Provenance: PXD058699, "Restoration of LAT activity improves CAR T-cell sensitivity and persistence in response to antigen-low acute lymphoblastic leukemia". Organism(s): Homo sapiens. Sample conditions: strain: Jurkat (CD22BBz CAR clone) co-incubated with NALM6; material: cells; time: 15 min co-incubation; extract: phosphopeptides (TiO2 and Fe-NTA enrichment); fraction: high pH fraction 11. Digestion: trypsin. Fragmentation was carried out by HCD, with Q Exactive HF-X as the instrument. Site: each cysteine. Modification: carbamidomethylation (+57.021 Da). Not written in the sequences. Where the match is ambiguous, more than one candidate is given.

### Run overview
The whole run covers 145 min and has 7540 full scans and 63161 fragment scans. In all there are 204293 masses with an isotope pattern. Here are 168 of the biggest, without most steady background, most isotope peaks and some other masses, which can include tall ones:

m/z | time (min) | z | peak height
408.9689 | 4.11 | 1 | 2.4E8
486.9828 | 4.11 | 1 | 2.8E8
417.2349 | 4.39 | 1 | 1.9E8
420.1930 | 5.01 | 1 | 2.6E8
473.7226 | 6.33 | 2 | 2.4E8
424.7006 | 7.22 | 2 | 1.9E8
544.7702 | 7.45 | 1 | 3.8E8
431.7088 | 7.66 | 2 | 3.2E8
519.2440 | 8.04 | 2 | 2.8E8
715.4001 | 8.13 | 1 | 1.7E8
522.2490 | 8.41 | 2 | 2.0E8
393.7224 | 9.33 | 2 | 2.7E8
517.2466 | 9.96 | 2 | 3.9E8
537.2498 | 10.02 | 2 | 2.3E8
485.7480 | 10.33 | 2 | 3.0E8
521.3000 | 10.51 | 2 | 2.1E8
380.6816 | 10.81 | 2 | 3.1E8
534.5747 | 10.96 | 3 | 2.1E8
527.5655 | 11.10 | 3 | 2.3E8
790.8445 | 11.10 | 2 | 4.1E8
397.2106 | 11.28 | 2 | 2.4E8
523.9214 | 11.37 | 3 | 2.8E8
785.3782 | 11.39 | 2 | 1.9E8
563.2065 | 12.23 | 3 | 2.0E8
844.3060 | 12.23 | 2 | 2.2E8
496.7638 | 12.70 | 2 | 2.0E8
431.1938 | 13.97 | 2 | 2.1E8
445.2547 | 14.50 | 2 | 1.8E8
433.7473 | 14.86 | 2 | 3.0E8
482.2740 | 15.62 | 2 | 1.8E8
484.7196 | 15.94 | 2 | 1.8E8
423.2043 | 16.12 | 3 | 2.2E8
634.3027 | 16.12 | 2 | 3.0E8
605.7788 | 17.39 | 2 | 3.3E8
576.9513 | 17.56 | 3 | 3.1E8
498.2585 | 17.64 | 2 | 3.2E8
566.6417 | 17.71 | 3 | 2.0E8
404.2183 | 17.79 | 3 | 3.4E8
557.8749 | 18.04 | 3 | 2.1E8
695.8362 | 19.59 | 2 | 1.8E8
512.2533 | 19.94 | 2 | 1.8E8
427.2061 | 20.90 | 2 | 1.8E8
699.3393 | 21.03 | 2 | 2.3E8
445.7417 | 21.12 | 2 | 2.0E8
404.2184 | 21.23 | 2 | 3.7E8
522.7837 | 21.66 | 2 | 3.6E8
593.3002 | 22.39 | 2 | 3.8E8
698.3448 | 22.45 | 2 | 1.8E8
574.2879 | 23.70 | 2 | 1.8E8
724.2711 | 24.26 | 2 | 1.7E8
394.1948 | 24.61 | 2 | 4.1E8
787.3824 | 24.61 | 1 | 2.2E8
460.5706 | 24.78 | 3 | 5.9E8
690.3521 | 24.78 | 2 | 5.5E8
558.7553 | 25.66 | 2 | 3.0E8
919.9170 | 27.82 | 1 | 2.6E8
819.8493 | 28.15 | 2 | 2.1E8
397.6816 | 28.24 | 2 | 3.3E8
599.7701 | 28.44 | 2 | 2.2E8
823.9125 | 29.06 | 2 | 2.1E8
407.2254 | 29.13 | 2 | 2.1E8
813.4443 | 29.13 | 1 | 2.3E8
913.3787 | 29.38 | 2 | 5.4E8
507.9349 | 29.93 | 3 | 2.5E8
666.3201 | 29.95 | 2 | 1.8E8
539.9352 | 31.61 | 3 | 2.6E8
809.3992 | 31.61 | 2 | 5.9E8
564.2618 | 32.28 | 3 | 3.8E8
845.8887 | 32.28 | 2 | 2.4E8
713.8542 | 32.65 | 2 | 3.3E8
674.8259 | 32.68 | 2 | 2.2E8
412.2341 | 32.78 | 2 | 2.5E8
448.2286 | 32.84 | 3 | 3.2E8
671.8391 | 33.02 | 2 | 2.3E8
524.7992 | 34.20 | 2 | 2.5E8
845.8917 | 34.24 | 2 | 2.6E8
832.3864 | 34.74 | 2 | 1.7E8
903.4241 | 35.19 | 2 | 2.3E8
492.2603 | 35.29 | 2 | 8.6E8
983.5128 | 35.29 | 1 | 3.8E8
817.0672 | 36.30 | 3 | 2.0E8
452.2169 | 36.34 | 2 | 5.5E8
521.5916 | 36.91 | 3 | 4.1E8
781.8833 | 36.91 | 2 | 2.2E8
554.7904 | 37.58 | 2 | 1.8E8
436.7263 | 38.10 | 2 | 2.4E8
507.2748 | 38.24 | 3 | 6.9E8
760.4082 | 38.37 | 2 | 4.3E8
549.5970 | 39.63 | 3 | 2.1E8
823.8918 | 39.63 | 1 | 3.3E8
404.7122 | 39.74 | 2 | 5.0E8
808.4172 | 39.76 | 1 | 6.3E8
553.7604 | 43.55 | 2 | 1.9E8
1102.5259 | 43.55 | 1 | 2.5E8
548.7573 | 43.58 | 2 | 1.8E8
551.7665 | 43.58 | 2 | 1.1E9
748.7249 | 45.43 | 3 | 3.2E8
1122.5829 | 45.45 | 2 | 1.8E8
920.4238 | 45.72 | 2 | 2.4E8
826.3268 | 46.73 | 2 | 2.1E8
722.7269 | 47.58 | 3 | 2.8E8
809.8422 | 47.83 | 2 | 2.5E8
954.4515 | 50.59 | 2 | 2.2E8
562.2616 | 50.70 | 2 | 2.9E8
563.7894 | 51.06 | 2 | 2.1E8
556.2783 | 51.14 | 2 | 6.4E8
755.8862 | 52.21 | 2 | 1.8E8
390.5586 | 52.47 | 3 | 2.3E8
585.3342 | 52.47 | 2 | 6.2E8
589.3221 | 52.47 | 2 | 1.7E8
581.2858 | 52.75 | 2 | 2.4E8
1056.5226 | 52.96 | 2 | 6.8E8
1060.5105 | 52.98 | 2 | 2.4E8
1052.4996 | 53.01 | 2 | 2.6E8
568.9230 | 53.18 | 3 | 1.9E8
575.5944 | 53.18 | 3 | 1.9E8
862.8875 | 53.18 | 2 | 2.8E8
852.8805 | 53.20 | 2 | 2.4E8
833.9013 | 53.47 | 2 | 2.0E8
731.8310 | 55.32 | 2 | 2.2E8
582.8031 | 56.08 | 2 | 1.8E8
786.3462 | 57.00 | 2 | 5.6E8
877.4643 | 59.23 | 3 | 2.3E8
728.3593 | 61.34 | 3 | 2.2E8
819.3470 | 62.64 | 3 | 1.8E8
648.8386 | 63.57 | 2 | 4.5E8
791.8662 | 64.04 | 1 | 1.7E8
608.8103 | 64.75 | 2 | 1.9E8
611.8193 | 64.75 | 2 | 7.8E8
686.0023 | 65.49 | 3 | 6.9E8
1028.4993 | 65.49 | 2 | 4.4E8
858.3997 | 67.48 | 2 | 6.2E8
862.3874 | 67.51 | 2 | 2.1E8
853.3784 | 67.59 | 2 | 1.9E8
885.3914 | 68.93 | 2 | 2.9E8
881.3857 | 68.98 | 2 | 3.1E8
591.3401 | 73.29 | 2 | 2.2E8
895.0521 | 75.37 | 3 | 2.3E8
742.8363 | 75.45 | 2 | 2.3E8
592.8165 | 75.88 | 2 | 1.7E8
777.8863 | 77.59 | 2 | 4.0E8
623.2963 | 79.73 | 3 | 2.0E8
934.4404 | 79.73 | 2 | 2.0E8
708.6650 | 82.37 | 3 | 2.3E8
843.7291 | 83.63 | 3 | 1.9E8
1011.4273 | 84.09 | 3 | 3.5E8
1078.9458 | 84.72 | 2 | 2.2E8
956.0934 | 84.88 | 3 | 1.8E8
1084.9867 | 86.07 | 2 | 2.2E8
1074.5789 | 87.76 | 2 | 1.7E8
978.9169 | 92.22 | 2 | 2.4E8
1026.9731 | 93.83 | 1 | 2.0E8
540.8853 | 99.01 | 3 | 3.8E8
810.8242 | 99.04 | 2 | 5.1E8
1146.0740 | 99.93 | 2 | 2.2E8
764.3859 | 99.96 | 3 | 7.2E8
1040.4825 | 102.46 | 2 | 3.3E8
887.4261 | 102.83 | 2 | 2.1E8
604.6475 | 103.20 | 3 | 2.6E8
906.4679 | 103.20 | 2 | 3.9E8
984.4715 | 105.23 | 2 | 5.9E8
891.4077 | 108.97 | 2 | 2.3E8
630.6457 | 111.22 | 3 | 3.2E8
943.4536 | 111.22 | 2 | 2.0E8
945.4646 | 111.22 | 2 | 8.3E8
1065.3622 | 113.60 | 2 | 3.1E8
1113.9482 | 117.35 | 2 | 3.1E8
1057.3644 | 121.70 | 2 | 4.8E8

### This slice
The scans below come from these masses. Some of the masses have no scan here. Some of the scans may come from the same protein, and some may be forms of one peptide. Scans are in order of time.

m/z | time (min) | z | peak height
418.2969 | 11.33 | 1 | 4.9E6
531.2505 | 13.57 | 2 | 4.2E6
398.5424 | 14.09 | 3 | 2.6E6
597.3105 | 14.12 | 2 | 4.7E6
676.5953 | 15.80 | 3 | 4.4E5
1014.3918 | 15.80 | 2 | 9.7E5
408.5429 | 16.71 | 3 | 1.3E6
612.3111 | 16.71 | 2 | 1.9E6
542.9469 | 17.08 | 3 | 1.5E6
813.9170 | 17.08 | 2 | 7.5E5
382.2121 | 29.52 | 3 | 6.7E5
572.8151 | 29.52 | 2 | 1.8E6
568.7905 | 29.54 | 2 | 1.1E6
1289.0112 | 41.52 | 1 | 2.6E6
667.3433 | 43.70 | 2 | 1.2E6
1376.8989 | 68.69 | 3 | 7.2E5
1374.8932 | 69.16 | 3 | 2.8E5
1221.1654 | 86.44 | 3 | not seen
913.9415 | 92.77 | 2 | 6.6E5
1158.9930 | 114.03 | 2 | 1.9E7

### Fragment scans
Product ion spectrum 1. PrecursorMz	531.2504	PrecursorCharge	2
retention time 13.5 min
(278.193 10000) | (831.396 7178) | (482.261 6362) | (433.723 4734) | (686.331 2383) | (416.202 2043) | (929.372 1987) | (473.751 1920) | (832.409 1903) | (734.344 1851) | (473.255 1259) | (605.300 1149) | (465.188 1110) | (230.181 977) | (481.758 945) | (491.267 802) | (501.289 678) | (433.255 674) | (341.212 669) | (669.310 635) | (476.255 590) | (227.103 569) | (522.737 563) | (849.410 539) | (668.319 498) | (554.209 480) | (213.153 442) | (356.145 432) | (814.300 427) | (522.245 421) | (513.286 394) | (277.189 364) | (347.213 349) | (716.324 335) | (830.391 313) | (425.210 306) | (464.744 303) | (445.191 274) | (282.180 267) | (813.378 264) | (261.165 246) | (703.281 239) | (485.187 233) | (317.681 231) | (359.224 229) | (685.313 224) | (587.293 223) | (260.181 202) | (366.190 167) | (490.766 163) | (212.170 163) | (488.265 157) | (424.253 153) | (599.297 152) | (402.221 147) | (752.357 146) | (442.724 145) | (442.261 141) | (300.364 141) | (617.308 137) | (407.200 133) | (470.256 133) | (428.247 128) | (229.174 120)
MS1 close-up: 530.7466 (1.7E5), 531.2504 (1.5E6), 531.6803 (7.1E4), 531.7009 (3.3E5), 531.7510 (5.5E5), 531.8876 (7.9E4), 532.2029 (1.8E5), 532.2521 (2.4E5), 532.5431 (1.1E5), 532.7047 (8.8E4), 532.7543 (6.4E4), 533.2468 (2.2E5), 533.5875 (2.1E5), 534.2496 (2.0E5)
Peptide candidates:
  K[+4.0251]PEEES[+79.9663]PR[+6.0201] | 99%
From: Nuclear autoantigenic sperm protein (NASP, P49321)
Assigned peaks:
b2-H2O+: 212.170
b2-NH3+: 213.153
internal PE: 227.103
b2+: 230.181
y2-H2O+: 260.181
y2-NH3+: 261.165
y2+: 278.193
b3-H2O+: 341.212
y3-H3PO4+: 347.213
internal PEE: 356.145
b3+: 359.224
y7-H3PO4++: 416.202
y3+: 445.191
y7++: 465.188
b4-H2O+: 470.256
y4-H3PO4+: 476.255
parent-H3PO4++: 482.261
internal PEEE: 485.187
b4+: 488.265
parent-H2O++: 522.245
parent-NH3++: 522.737
b5-H2O+: 599.297
y5-H3PO4+: 605.300
b5+: 617.308
b6-H3PO4+: 686.331
y5+: 703.281
y6-H3PO4+: 734.344
y7-H3PO4+: 831.396
y7+: 929.372

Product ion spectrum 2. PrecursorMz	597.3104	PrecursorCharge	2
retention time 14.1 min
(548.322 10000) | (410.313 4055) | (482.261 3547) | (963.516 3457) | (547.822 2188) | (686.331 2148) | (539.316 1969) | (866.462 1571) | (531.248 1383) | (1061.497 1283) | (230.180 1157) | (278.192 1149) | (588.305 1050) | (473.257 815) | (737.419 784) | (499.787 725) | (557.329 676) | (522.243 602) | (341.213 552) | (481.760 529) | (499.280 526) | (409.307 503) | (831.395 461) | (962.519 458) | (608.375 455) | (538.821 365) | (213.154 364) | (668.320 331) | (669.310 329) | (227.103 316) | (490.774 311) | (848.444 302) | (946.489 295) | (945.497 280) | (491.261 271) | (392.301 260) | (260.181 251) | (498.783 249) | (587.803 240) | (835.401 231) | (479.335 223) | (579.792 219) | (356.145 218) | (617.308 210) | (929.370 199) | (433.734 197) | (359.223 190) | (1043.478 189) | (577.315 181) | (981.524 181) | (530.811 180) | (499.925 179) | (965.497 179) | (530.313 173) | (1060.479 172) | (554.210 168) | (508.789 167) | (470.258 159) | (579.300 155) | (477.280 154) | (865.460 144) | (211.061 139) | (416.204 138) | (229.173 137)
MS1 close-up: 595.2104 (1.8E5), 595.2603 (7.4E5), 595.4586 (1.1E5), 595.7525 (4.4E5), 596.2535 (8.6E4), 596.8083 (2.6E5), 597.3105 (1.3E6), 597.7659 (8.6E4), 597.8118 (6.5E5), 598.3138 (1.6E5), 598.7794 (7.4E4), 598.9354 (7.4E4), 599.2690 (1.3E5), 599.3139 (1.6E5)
Compared with scan 1, this peptide measures about 132.12 Da heavier. Recurring here: that scan's b2+, b3+ and b5+. Moved by the same mass, divided by the ion's charge: scan 1's y2+ to 410.313 (y3+ here), y3+ to 577.315 (y4+ here), y5+ to 835.401 (y6+ here), y7+ to 1061.497 (y8+ here), y7++ to 531.248 (y8++ here).
Peptide candidates:
  K[+4.0251]PEEES[+79.9663]PR[+6.0201]K[+4.0251] | 99%
From: Nuclear autoantigenic sperm protein (NASP, P49321)
Assigned peaks:
b2-NH3+: 213.154
internal PE: 227.103
b2+: 230.180
internal PR[+6.0201]: 260.181
b3-H2O+: 341.213
internal PEE: 356.145
b3+: 359.223
y3-H2O+: 392.301
y3+: 410.313
y7-H3PO4++: 433.734
b4-H2O+: 470.258
b8-H3PO4++: 473.257
y4-H3PO4+: 479.335
y8-H3PO4++: 482.261
b8++: 522.243
y8++: 531.248
parent-H3PO4++: 548.322
y4+: 577.315
parent-H2O++: 588.305
y5-H3PO4+: 608.375
b5+: 617.308
b6-H3PO4+: 686.331
y6-H3PO4+: 737.419
y6+: 835.401
y7-H3PO4+: 866.462
b8-H3PO4+: 945.497
y8-H3PO4+: 963.516
b8+: 1043.478
y8+: 1061.497

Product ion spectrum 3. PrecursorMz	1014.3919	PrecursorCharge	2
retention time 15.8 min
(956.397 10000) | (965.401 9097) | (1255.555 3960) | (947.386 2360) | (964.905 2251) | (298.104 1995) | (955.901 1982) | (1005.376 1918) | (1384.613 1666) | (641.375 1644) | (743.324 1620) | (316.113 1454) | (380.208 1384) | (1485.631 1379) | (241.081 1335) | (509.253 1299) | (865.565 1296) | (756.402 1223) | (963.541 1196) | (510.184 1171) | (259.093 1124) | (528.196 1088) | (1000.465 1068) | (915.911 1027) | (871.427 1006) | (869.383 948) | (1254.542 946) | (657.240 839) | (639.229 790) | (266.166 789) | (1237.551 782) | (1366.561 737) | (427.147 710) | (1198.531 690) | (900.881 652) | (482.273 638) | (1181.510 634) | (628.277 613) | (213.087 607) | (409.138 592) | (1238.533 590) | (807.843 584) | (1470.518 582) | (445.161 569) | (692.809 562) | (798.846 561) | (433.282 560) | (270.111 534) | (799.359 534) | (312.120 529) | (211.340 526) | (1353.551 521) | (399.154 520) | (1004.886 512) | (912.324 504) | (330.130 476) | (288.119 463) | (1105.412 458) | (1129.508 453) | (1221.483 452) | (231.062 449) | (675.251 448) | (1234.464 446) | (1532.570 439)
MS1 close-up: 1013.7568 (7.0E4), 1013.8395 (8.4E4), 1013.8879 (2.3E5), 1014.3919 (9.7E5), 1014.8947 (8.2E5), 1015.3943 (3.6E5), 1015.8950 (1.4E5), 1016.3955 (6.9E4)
Peptide candidates:
  EGEETEGS[+79.9663]EEDDK[+4.0251]ENDK[+4.0251] | 99%
From: Nuclear autoantigenic sperm protein (NASP, P49321)
Assigned peaks:
internal DD: 231.062
internal EE-H2O: 241.081
internal EE: 259.093
y2+: 266.166
a3+: 288.119
b3-H2O+: 298.104
b3+: 316.113
y3+: 380.208
b4-H2O+: 427.147
b4+: 445.161
y4+: 509.253
b5-H2O+: 528.196
y11-H3PO4++: 628.277
y5+: 641.375
b6-H2O+: 657.240
b6+: 675.251
y12-H3PO4++: 692.809
y13-H3PO4++: 743.324
y6+: 756.402
y14-H3PO4++: 807.843
y7+: 871.427
y16-H3PO4++: 900.881
parent-H3PO4++: 965.401
y8+: 1000.465
parent-H2O++: 1005.376
y9+: 1129.508
y10-H3PO4+: 1198.531
y11-H3PO4+: 1255.555
y11+: 1353.551
y12-H3PO4+: 1384.613
y13-H3PO4+: 1485.631

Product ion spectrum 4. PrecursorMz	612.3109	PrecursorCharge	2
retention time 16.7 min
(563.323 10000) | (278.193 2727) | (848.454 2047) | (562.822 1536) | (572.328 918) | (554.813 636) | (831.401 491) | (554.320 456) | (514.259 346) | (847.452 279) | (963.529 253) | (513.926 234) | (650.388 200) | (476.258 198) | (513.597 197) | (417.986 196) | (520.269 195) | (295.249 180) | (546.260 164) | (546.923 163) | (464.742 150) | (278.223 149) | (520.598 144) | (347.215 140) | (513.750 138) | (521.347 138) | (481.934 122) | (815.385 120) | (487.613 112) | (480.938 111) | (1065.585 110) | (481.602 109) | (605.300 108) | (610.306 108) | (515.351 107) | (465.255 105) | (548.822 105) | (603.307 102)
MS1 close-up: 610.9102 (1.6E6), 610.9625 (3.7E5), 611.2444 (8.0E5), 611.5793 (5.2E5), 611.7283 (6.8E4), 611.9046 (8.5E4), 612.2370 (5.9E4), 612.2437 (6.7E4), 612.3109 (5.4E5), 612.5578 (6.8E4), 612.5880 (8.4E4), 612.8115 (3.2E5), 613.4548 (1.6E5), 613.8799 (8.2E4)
Against scan 1, this peptide measures about 162.12 Da heavier. The peaks in common include scan 1's y2+. Shifted by that mass: scan 1's b3+ to 521.347 (b4+ here), b4+ to 650.388 (b5+ here).
Peptide candidates:
  R[+6.0201]K[+4.0251]PEEES[+79.9663]PR[+6.0201] | 99%
From: Nuclear autoantigenic sperm protein (NASP, P49321)
Assigned peaks:
y2+: 278.193
b2-NH3+: 278.223
b2+: 295.249
y3-H3PO4+: 347.215
y4-H3PO4+: 476.258
b4+: 521.347
parent-H3PO4++: 563.323
parent-H2O++: 603.307
y5-H3PO4+: 605.300
b5+: 650.388
y7-H3PO4+: 831.401
b7-H3PO4+: 848.454
y8-H3PO4+: 963.529

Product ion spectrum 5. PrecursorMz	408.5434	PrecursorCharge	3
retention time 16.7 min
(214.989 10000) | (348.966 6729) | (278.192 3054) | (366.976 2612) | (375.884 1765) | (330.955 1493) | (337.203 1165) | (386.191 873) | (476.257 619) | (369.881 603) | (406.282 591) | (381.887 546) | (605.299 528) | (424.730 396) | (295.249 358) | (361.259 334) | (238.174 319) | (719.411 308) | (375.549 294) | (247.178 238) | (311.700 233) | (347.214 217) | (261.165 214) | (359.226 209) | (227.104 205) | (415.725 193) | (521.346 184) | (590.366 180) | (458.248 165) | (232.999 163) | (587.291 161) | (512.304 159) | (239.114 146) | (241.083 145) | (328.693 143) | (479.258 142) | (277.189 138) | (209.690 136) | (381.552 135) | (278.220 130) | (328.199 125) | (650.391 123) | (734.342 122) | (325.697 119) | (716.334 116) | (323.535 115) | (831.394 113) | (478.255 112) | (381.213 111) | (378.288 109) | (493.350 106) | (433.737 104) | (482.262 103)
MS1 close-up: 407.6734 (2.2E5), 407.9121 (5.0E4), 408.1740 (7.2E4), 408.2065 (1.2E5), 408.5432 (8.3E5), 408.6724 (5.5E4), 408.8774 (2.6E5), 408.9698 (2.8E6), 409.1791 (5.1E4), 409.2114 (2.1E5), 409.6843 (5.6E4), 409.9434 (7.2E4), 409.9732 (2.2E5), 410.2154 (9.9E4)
The same neutral mass as scan 4, at another charge and at about the same time. The peaks in common include that scan's b2+, b4+, b5+ and y2+.
Peptide candidates:
  R[+6.0201]K[+4.0251]PEEES[+79.9663]PR[+6.0201] | 99%
From: Nuclear autoantigenic sperm protein (NASP, P49321)
Assigned peaks:
y2-NH3+: 261.165
y2+: 278.192
b2-NH3+: 278.220
b2+: 295.249
b5++: 325.697
y3-H3PO4+: 347.214
internal K[+4.0251]PE: 359.226
parent-H3PO4+++: 375.884
b6-H2O++: 381.213
b7-H3PO4++: 424.730
y4-H3PO4+: 476.257
y8-H3PO4++: 482.262
a4+: 493.350
b4+: 521.346
y5-H3PO4+: 605.299
b5+: 650.391
y6-H3PO4+: 734.342
y7-H3PO4+: 831.394

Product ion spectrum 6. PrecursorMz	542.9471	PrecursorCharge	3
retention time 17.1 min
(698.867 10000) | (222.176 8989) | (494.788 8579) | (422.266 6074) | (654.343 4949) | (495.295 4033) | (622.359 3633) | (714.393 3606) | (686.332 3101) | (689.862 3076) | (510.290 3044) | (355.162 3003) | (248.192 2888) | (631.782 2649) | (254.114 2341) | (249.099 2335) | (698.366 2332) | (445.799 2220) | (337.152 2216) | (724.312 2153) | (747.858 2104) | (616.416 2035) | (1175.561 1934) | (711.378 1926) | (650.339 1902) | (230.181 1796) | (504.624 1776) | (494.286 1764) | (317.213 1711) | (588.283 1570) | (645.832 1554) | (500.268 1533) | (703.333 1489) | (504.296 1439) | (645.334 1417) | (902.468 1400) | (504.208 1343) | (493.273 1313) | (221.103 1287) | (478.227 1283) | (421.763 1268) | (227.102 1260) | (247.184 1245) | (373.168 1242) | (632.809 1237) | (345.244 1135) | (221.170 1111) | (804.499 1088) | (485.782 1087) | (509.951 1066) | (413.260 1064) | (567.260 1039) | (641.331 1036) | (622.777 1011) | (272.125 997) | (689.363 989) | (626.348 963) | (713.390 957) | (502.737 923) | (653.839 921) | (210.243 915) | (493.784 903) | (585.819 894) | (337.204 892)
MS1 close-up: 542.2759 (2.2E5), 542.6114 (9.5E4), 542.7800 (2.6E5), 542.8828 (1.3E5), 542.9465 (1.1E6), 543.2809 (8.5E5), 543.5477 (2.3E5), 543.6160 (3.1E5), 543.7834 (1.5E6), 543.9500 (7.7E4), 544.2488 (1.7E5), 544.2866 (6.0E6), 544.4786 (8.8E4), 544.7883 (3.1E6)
Peptide candidates:
  K[+4.0251]PEEES[+79.9663]PR[+6.0201]K[+4.0251]DDAK[+4.0251] | 99%
From: Nuclear autoantigenic sperm protein (NASP, P49321)
Assigned peaks:
y2+: 222.176
b2+: 230.181
y3+: 337.204
y7-H2O++: 413.260
y7++: 422.266
parent-H3PO4+++: 510.290
y10-H3PO4++: 585.819
internal PR[+6.0201]K[+4.0251]DD: 622.359
y11-H3PO4++: 650.339
b11-H3PO4++: 654.343
b6-H3PO4+: 686.332
b12-H3PO4++: 689.862
y12-H3PO4++: 698.867
b11++: 703.333
y12++: 747.858

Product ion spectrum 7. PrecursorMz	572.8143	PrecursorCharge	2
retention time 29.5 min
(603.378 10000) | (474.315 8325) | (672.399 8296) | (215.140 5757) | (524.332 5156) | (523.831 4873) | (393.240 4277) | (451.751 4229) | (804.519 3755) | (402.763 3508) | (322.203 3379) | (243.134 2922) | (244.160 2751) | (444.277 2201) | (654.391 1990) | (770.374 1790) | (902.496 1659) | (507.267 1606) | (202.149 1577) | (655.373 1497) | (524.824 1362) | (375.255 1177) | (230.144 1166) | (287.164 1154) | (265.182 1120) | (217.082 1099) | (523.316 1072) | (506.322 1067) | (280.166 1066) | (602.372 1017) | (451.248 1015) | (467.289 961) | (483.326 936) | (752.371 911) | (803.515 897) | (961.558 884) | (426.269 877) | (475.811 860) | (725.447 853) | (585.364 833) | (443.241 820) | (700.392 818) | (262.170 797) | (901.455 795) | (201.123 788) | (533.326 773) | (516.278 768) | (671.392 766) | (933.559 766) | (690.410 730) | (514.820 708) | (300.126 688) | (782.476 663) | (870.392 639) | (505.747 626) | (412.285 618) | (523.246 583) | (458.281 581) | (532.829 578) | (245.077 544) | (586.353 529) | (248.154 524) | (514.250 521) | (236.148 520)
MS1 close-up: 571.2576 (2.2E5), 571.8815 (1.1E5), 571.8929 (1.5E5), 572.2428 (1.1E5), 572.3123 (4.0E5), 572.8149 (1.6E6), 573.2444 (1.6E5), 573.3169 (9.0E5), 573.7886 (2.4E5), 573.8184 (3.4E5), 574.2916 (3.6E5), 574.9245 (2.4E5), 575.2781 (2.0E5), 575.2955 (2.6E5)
Peptide candidates:
  LEK[+4.0251]S[+79.9663]PLAGNK[+4.0251] | 99%
From: Lysine-specific demethylase PHF2 (PHF2, O75151)
Assigned peaks:
a2+: 215.140
b2+: 243.134
internal EK[+4.0251]-H2O: 244.160
y2-NH3+: 248.154
internal EK[+4.0251]: 262.170
y2+: 265.182
internal K[+4.0251]S[+79.9663]: 300.126
y3+: 322.203
b3+: 375.255
y4+: 393.240
y8-H3PO4++: 402.763
y8-NH3++: 443.241
b4-H3PO4+: 444.277
y8++: 451.751
y9-H3PO4++: 467.289
y5+: 506.322
y9-H2O++: 507.267
y9++: 516.278
parent-H3PO4++: 523.831
parent-H3PO4++ isotope: 524.332
y6-NH3+: 586.353
y6+: 603.378
y7-H3PO4+: 672.399
b7-H3PO4+: 725.447
y7-H2O+: 752.371
y7+: 770.374
b8-H3PO4+: 782.476
y8-H3PO4+: 804.519
y8+: 902.496
y9-H3PO4+: 933.559

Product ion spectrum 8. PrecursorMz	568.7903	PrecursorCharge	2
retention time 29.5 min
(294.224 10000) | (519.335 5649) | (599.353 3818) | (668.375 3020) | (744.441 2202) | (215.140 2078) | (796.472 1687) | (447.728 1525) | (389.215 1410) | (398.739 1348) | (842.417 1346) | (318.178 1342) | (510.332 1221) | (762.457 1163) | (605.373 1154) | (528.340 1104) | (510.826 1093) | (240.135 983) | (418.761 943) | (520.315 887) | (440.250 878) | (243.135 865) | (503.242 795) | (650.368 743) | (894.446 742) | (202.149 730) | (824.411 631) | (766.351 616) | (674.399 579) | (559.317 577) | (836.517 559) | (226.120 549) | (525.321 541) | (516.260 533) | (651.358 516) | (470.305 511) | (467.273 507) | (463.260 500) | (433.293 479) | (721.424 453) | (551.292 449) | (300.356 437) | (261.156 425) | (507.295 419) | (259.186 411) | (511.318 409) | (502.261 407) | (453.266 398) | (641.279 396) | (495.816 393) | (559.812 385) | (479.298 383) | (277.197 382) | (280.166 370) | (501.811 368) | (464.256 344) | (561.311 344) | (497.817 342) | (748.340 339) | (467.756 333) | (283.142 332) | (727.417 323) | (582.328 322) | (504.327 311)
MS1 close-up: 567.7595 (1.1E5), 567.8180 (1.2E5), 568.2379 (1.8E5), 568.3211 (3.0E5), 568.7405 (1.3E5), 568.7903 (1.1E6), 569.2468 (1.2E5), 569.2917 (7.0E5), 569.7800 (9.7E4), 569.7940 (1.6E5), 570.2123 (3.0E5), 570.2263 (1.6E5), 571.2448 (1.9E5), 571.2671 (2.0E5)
Against scan 7, the neutral mass is about 8.05 Da lighter. The peaks in common include scan 7's b2+. Moved by the same mass, divided by the ion's charge: that scan's y8+ to 894.446, y8++ to 447.728.
Peptide candidates:
  LEKS[+79.9663]PLAGNK | 99%
From: Lysine-specific demethylase PHF2 (PHF2, O75151)
Assigned peaks:
a2+: 215.140
b2+: 243.135
y2+: 261.156
y3+: 318.178
y4+: 389.215
y8-H3PO4++: 398.739
b4-H3PO4+: 440.250
y8++: 447.728
y9-H3PO4++: 463.260
y9-H2O++: 503.242
y6-NH3+: 582.328
y6+: 599.353
y7-H3PO4+: 668.375
b7-H3PO4+: 721.424
y7-H2O+: 748.340
y7+: 766.351
y8-H3PO4+: 796.472
y8+: 894.446

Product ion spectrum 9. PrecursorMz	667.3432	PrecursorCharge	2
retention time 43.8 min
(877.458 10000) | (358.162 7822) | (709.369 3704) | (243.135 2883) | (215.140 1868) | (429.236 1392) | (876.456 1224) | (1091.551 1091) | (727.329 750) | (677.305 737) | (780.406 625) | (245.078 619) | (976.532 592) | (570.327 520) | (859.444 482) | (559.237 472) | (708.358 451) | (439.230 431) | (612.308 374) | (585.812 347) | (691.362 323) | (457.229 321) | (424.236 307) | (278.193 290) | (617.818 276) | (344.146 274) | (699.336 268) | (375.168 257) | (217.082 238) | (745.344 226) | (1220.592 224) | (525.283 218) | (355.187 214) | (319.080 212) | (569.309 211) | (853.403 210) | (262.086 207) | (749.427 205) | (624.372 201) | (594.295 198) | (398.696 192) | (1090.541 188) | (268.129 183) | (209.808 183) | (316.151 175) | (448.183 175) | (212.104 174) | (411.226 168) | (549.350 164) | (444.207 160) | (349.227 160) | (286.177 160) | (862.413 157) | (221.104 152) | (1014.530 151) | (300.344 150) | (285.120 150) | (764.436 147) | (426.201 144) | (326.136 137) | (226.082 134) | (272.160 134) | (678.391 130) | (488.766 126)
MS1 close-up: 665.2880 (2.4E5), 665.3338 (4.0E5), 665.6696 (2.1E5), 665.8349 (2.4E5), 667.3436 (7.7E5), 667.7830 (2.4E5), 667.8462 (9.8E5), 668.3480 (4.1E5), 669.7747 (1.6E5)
Peptide candidates:
  IEDVPAPSTSADK[+4.0251] | 99%
From: Nuclear autoantigenic sperm protein (NASP, P49321)
Assigned peaks:
a2+: 215.140
internal ED-CO: 217.082
b2+: 243.135
internal ED: 245.078
internal EDV-H2O: 326.136
internal EDV: 344.146
y7++: 355.187
b3+: 358.162
y4+: 424.236
a4+: 429.236
y9++: 439.230
internal PSTSA: 444.207
b4+: 457.229
y10++: 488.766
y5+: 525.283
internal PSTSAD: 559.237
y6-H2O+: 594.295
y6+: 612.308
y7-H2O+: 691.362
y7+: 709.369
y8+: 780.406
y9-H2O+: 859.444
y9+: 877.458
y10+: 976.532
y11+: 1091.551
y12+: 1220.592

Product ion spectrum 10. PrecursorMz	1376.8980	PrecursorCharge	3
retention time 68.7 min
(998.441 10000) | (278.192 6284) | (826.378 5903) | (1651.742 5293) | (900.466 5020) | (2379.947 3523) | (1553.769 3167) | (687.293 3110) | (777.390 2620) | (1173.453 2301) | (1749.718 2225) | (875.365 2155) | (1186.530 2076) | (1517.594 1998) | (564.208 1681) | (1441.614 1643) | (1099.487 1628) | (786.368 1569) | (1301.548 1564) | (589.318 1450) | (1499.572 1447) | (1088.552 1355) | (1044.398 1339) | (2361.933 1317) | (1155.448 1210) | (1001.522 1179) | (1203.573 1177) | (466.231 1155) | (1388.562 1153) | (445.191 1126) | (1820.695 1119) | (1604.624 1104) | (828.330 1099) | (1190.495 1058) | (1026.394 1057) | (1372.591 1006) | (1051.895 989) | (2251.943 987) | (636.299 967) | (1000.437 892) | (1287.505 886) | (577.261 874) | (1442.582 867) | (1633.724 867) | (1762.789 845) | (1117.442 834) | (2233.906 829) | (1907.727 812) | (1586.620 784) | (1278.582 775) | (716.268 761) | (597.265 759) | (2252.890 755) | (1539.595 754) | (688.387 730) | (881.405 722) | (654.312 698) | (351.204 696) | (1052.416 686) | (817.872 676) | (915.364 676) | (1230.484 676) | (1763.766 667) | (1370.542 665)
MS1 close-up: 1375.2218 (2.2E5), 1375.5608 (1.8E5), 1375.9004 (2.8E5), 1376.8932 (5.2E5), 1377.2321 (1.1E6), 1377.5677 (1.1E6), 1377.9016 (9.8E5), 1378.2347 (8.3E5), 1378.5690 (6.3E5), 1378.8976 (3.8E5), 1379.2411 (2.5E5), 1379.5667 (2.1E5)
Peptide candidates:
  EGTHATCASEEGGTESSESGSSLQPLS[+79.9663]ADSTPDVNQS[+79.9663]PR[+6.0201] | 99%
From: MAP kinase-activating death domain protein (MADD, Q8WXG6)
Assigned peaks:
y2+: 278.192
y3+: 445.191
internal PLS[+79.9663]AD: 564.208
y5-H3PO4+: 589.318
b6+: 597.265
y5+: 687.293
y6-H3PO4+: 688.387
y6+: 786.368
y15-H3PO4++: 826.378
b8+: 828.330
y15++: 875.365
y8-H3PO4+: 900.466
b9+: 915.364
y8+: 998.441
y9-H3PO4+: 1001.522
b21++: 1026.394
b10+: 1044.398
y10-H3PO4+: 1088.552
y9+: 1099.487
b23-H2O++: 1117.442
b11-H2O+: 1155.448
b11+: 1173.453
y10+: 1186.530
b24++: 1190.495
y11-H3PO4+: 1203.573
b12+: 1230.484
b13+: 1287.505
y11+: 1301.548
b14-H2O+: 1370.542
y12+: 1372.591
b14+: 1388.562
y13-H3PO4+: 1441.614
b15-H2O+: 1499.572
b15+: 1517.594
y13+: 1539.595
b16-H2O+: 1586.620
b16+: 1604.624
y15-H3PO4+: 1651.742
y15+: 1749.718
b18+: 1820.695
b19+: 1907.727
b23-H2O+: 2233.906
b24-H2O+: 2361.933
b24+: 2379.947

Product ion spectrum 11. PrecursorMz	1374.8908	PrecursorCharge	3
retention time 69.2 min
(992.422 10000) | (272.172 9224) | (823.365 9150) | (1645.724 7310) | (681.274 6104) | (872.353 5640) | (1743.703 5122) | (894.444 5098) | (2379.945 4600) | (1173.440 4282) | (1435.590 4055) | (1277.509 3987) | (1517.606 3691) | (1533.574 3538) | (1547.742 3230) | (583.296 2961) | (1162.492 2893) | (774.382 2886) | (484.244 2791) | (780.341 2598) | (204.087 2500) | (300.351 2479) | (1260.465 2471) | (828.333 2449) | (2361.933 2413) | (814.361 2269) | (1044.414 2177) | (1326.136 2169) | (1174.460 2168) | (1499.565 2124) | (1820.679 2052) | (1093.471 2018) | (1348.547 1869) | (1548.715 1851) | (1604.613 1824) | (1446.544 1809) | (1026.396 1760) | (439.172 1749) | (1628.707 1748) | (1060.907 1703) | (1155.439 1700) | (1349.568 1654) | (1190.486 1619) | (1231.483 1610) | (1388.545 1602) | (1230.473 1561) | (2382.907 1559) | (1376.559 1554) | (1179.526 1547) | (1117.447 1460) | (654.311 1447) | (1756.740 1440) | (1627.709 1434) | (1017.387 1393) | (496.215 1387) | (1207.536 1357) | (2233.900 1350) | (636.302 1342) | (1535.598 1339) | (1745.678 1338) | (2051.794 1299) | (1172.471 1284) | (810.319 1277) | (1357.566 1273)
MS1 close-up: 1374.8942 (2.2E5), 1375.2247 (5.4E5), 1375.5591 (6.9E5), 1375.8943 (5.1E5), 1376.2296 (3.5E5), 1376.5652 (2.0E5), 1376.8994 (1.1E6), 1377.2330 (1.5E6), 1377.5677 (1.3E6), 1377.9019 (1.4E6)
Relative to scan 10, the neutral mass is about 6.02 Da lighter. Shared peaks include scan 10's b12+, b14+, b15+, b16+, b18+, b21++, b24+ and b24++. Moved by the same mass: scan 10's y2+ to 272.172, y3+ to 439.172, y5+ to 681.274, y6+ to 780.341, y8+ to 992.422.
Peptide candidates:
  EGTHATCASEEGGTESSESGSSLQPLSADS[+79.9663]TPDVNQS[+79.9663]PR | 99%
From: MAP kinase-activating death domain protein (MADD, Q8WXG6)
Assigned peaks:
b4-H2O++: 204.087
y2+: 272.172
y3+: 439.172
internal PLSAD: 484.244
b5+: 496.215
y5-H3PO4+: 583.296
y5+: 681.274
y6+: 780.341
b8-H2O+: 810.319
y15-H3PO4++: 823.365
b8+: 828.333
y15++: 872.353
y8-H3PO4+: 894.444
y8+: 992.422
b21-H2O++: 1017.387
b21++: 1026.396
b10+: 1044.414
b22-H2O++: 1060.907
y9+: 1093.471
b23-H2O++: 1117.447
b11-H2O+: 1155.439
y10-H3PO4+: 1162.492
b11+: 1173.440
b24++: 1190.486
b12+: 1230.473
b12+ isotope: 1231.483
y10+: 1260.465
y11-H3PO4+: 1277.509
y12-H3PO4+: 1348.547
b14+: 1388.545
y13-H3PO4+: 1435.590
y12+: 1446.544
b15-H2O+: 1499.565
b15+: 1517.606
y13+: 1533.574
b16+: 1604.613
y15-H3PO4+: 1645.724
y15+: 1743.703
b18+: 1820.679
b21+: 2051.794
b23-H2O+: 2233.900
b24-H2O+: 2361.933
b24+: 2379.945

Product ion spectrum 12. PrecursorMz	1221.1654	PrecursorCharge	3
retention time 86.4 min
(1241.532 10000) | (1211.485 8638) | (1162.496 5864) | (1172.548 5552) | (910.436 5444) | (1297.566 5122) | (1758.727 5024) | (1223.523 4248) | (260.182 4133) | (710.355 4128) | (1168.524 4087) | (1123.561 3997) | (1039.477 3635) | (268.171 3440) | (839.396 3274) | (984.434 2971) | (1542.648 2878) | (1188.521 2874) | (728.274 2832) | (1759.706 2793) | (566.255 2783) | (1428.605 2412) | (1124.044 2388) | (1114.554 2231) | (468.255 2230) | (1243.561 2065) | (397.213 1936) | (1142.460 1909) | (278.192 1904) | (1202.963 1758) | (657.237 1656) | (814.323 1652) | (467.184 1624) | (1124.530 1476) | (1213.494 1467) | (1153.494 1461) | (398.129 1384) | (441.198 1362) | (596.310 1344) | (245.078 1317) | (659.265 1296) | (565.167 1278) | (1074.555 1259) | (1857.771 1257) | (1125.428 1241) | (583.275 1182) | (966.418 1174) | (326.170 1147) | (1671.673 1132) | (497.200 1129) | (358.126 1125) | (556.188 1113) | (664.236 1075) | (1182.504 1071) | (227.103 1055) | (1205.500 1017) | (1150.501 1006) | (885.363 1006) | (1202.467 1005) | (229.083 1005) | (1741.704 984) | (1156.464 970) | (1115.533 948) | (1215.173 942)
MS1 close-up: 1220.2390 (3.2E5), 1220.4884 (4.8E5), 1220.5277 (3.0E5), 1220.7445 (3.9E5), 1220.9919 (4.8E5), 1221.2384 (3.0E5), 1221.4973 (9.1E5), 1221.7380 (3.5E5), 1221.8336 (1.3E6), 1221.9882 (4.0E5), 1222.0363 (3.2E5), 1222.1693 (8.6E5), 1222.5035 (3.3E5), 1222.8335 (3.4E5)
Peptide candidates:
  QEPEVNGGSGDAVPS[+79.9663]GNEVSENMEEEAENQAESR[+6.0201] | 98%
From: Nuclear autoantigenic sperm protein (NASP, P49321)
Assigned peaks:
internal EP: 227.103
y2+: 268.171
internal PEV: 326.170
y3+: 397.213
b4-NH3+: 467.184
y4+: 468.255
internal PS[+79.9663]GNE: 565.167
b5-NH3+: 566.255
b5+: 583.275
y5+: 596.310
internal PS[+79.9663]GNEV: 664.236
y6+: 710.355
y7+: 839.396
y8+: 910.436
y9+: 1039.477
y10-H2O+: 1150.501
y21-H3PO4++: 1162.496
y10+: 1168.524
parent-H3PO4+++: 1188.521
y21-H2O++: 1202.467
y21-NH3++: 1202.963
y21++: 1211.485
parent-H2O+++: 1215.173
b13-NH3+: 1223.523
y11+: 1297.566
y12+: 1428.605
y13+: 1542.648
y14+: 1671.673
y15-NH3+: 1741.704
y15+: 1758.727
y16+: 1857.771

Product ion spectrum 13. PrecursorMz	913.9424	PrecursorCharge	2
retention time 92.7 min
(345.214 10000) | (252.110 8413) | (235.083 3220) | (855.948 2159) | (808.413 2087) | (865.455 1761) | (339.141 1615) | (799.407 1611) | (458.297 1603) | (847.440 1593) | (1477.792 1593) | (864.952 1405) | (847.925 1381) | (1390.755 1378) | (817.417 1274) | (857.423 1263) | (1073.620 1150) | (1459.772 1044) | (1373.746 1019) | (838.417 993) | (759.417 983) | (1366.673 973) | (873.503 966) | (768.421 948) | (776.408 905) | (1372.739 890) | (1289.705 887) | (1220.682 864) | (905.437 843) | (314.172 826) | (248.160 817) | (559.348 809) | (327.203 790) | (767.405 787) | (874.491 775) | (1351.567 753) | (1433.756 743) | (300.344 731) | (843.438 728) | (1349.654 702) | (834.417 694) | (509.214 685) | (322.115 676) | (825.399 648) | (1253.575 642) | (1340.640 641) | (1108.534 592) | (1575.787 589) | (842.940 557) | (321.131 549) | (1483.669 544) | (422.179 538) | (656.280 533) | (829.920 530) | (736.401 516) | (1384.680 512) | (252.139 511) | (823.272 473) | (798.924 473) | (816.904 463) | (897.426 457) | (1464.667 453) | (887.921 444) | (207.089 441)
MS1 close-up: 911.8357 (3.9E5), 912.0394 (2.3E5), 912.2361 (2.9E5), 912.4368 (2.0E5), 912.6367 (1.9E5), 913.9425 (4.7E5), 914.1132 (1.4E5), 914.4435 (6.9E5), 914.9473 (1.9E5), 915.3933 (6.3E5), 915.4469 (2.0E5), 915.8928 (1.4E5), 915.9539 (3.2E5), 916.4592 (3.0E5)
Peptide candidates:
  NHSTS[+79.9663]FSLSNLTLPTK | 80%
  NHST[+79.9663]SFSLSNLTLPTK | 15%
Same sequence; the site is what is uncertain.
From: MAP kinase-activating death domain protein (MADD, Q8WXG6)
Assigned peaks under the best match:
b2-NH3+: 235.083
y2+: 248.160
b2+: 252.110
b3-H2O+: 321.131
b3-NH3+: 322.115
y3-H2O+: 327.203
b3+: 339.141
y3+: 345.214
b4-H2O+: 422.179
y4+: 458.297
b5-H3PO4+: 509.214
y5+: 559.348
b6-H3PO4+: 656.280
b7-H2O+: 823.272
parent-H3PO4++: 864.952
parent-H3PO4++ isotope: 865.455
y8+: 873.503
y10+: 1073.620
y11+: 1220.682
y12-H3PO4+: 1289.705
b12-H2O+: 1351.567
b13-H3PO4+: 1384.680
y13-H3PO4+: 1390.755
y14-H3PO4+: 1477.792

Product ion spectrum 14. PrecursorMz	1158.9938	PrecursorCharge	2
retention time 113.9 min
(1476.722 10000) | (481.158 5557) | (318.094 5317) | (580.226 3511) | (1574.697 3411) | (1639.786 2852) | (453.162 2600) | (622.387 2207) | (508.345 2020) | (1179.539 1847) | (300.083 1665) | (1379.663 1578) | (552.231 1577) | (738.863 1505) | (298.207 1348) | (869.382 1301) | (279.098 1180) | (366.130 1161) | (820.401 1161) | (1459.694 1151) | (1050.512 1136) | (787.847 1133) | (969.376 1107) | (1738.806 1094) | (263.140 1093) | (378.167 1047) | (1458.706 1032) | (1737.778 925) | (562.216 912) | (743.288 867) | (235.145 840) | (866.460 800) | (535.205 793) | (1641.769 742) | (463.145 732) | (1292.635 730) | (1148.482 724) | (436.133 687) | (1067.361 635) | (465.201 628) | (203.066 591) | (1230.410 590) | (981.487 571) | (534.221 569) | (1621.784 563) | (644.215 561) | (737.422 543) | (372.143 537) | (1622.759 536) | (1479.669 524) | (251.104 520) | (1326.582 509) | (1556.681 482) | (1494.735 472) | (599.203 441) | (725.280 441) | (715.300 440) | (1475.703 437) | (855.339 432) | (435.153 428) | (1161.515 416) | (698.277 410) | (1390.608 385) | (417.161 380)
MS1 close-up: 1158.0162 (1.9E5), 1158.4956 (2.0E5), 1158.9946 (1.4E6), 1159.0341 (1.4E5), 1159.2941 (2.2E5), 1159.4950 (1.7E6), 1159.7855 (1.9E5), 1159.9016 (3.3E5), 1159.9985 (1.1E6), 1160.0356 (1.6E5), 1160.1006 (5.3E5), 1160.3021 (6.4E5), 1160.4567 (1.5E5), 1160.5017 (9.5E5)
Peptide candidates:
  DSDYVYPSLES[+79.9663]DEDNPIFK[+4.0251] | 99%
From: Lysine-specific demethylase PHF2 (PHF2, O75151)
Assigned peaks:
b2+: 203.066
internal YV-CO: 235.145
internal DY-CO: 251.104
internal YV: 263.140
internal DY: 279.098
y2+: 298.207
b3-H2O+: 300.083
b3+: 318.094
internal SDY: 366.130
internal DYV: 378.167
a4+: 453.162
b4-H2O+: 463.145
internal SDYV: 465.201
b4+: 481.158
y4+: 508.345
a5+: 552.231
b5-H2O+: 562.216
b5+: 580.226
y5+: 622.387
b6-H2O+: 725.280
y13-H3PO4++: 738.863
b6+: 743.288
y13++: 787.847
y14-H3PO4++: 820.401
y7+: 866.460
y14++: 869.382
y8+: 981.487
y9-H3PO4+: 1050.512
y9+: 1148.482
y10-H3PO4+: 1179.539
y11-H3PO4+: 1292.635
y12-H3PO4+: 1379.663
y11+: 1390.608
y13-H3PO4+: 1476.722
y13-H2O+: 1556.681
y13+: 1574.697
y14-H3PO4+: 1639.786

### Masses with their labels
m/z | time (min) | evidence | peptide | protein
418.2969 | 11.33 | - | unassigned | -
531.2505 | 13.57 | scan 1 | K[+4.0251]PEEES[+79.9663]PR[+6.0201] | NASP
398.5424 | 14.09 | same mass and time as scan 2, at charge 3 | K[+4.0251]PEEES[+79.9663]PR[+6.0201]K[+4.0251] | NASP
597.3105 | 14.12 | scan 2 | K[+4.0251]PEEES[+79.9663]PR[+6.0201]K[+4.0251] | NASP
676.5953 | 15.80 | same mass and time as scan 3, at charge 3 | EGEETEGS[+79.9663]EEDDK[+4.0251]ENDK[+4.0251] | NASP
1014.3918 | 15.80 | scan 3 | EGEETEGS[+79.9663]EEDDK[+4.0251]ENDK[+4.0251] | NASP
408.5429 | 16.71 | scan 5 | R[+6.0201]K[+4.0251]PEEES[+79.9663]PR[+6.0201] | NASP
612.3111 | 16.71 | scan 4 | R[+6.0201]K[+4.0251]PEEES[+79.9663]PR[+6.0201] | NASP
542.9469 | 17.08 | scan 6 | K[+4.0251]PEEES[+79.9663]PR[+6.0201]K[+4.0251]DDAK[+4.0251] | NASP
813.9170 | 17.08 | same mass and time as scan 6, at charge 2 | K[+4.0251]PEEES[+79.9663]PR[+6.0201]K[+4.0251]DDAK[+4.0251] | NASP
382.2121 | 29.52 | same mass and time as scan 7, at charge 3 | LEK[+4.0251]S[+79.9663]PLAGNK[+4.0251] | PHF2
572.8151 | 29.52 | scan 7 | LEK[+4.0251]S[+79.9663]PLAGNK[+4.0251] | PHF2
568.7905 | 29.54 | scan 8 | LEKS[+79.9663]PLAGNK | PHF2
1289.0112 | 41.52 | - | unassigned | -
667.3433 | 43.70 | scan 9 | IEDVPAPSTSADK[+4.0251] | NASP
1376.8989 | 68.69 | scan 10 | EGTHATCASEEGGTESSESGSSLQPLS[+79.9663]ADSTPDVNQS[+79.9663]PR[+6.0201] | MADD
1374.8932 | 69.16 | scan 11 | EGTHATCASEEGGTESSESGSSLQPLSADS[+79.9663]TPDVNQS[+79.9663]PR | MADD
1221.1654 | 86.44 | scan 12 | QEPEVNGGSGDAVPS[+79.9663]GNEVSENMEEEAENQAESR[+6.0201] | NASP
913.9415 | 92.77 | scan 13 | NHSTS[+79.9663]FSLSNLTLPTK (site uncertain) | MADD
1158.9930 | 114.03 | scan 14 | DSDYVYPSLES[+79.9663]DEDNPIFK[+4.0251] | PHF2

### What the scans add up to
- Scans 1, 2, 3, 4, 5, 6, 9 and 12: 7 peptides of Nuclear autoantigenic sperm protein (NASP, P49321). These scans cover residues 21-33, 473-489, 720-733 and 737-770 of its 788 residues.
- Scans 7, 8 and 14: 2 peptides of Lysine-specific demethylase PHF2 (PHF2, O75151). These scans cover residues 622-631 and 872-890 of its 1096 residues.
- Scans 10, 11 and 13: 2 peptides of MAP kinase-activating death domain protein (MADD, Q8WXG6). These scans cover residues 120-158 and 856-871 of its 1647 residues.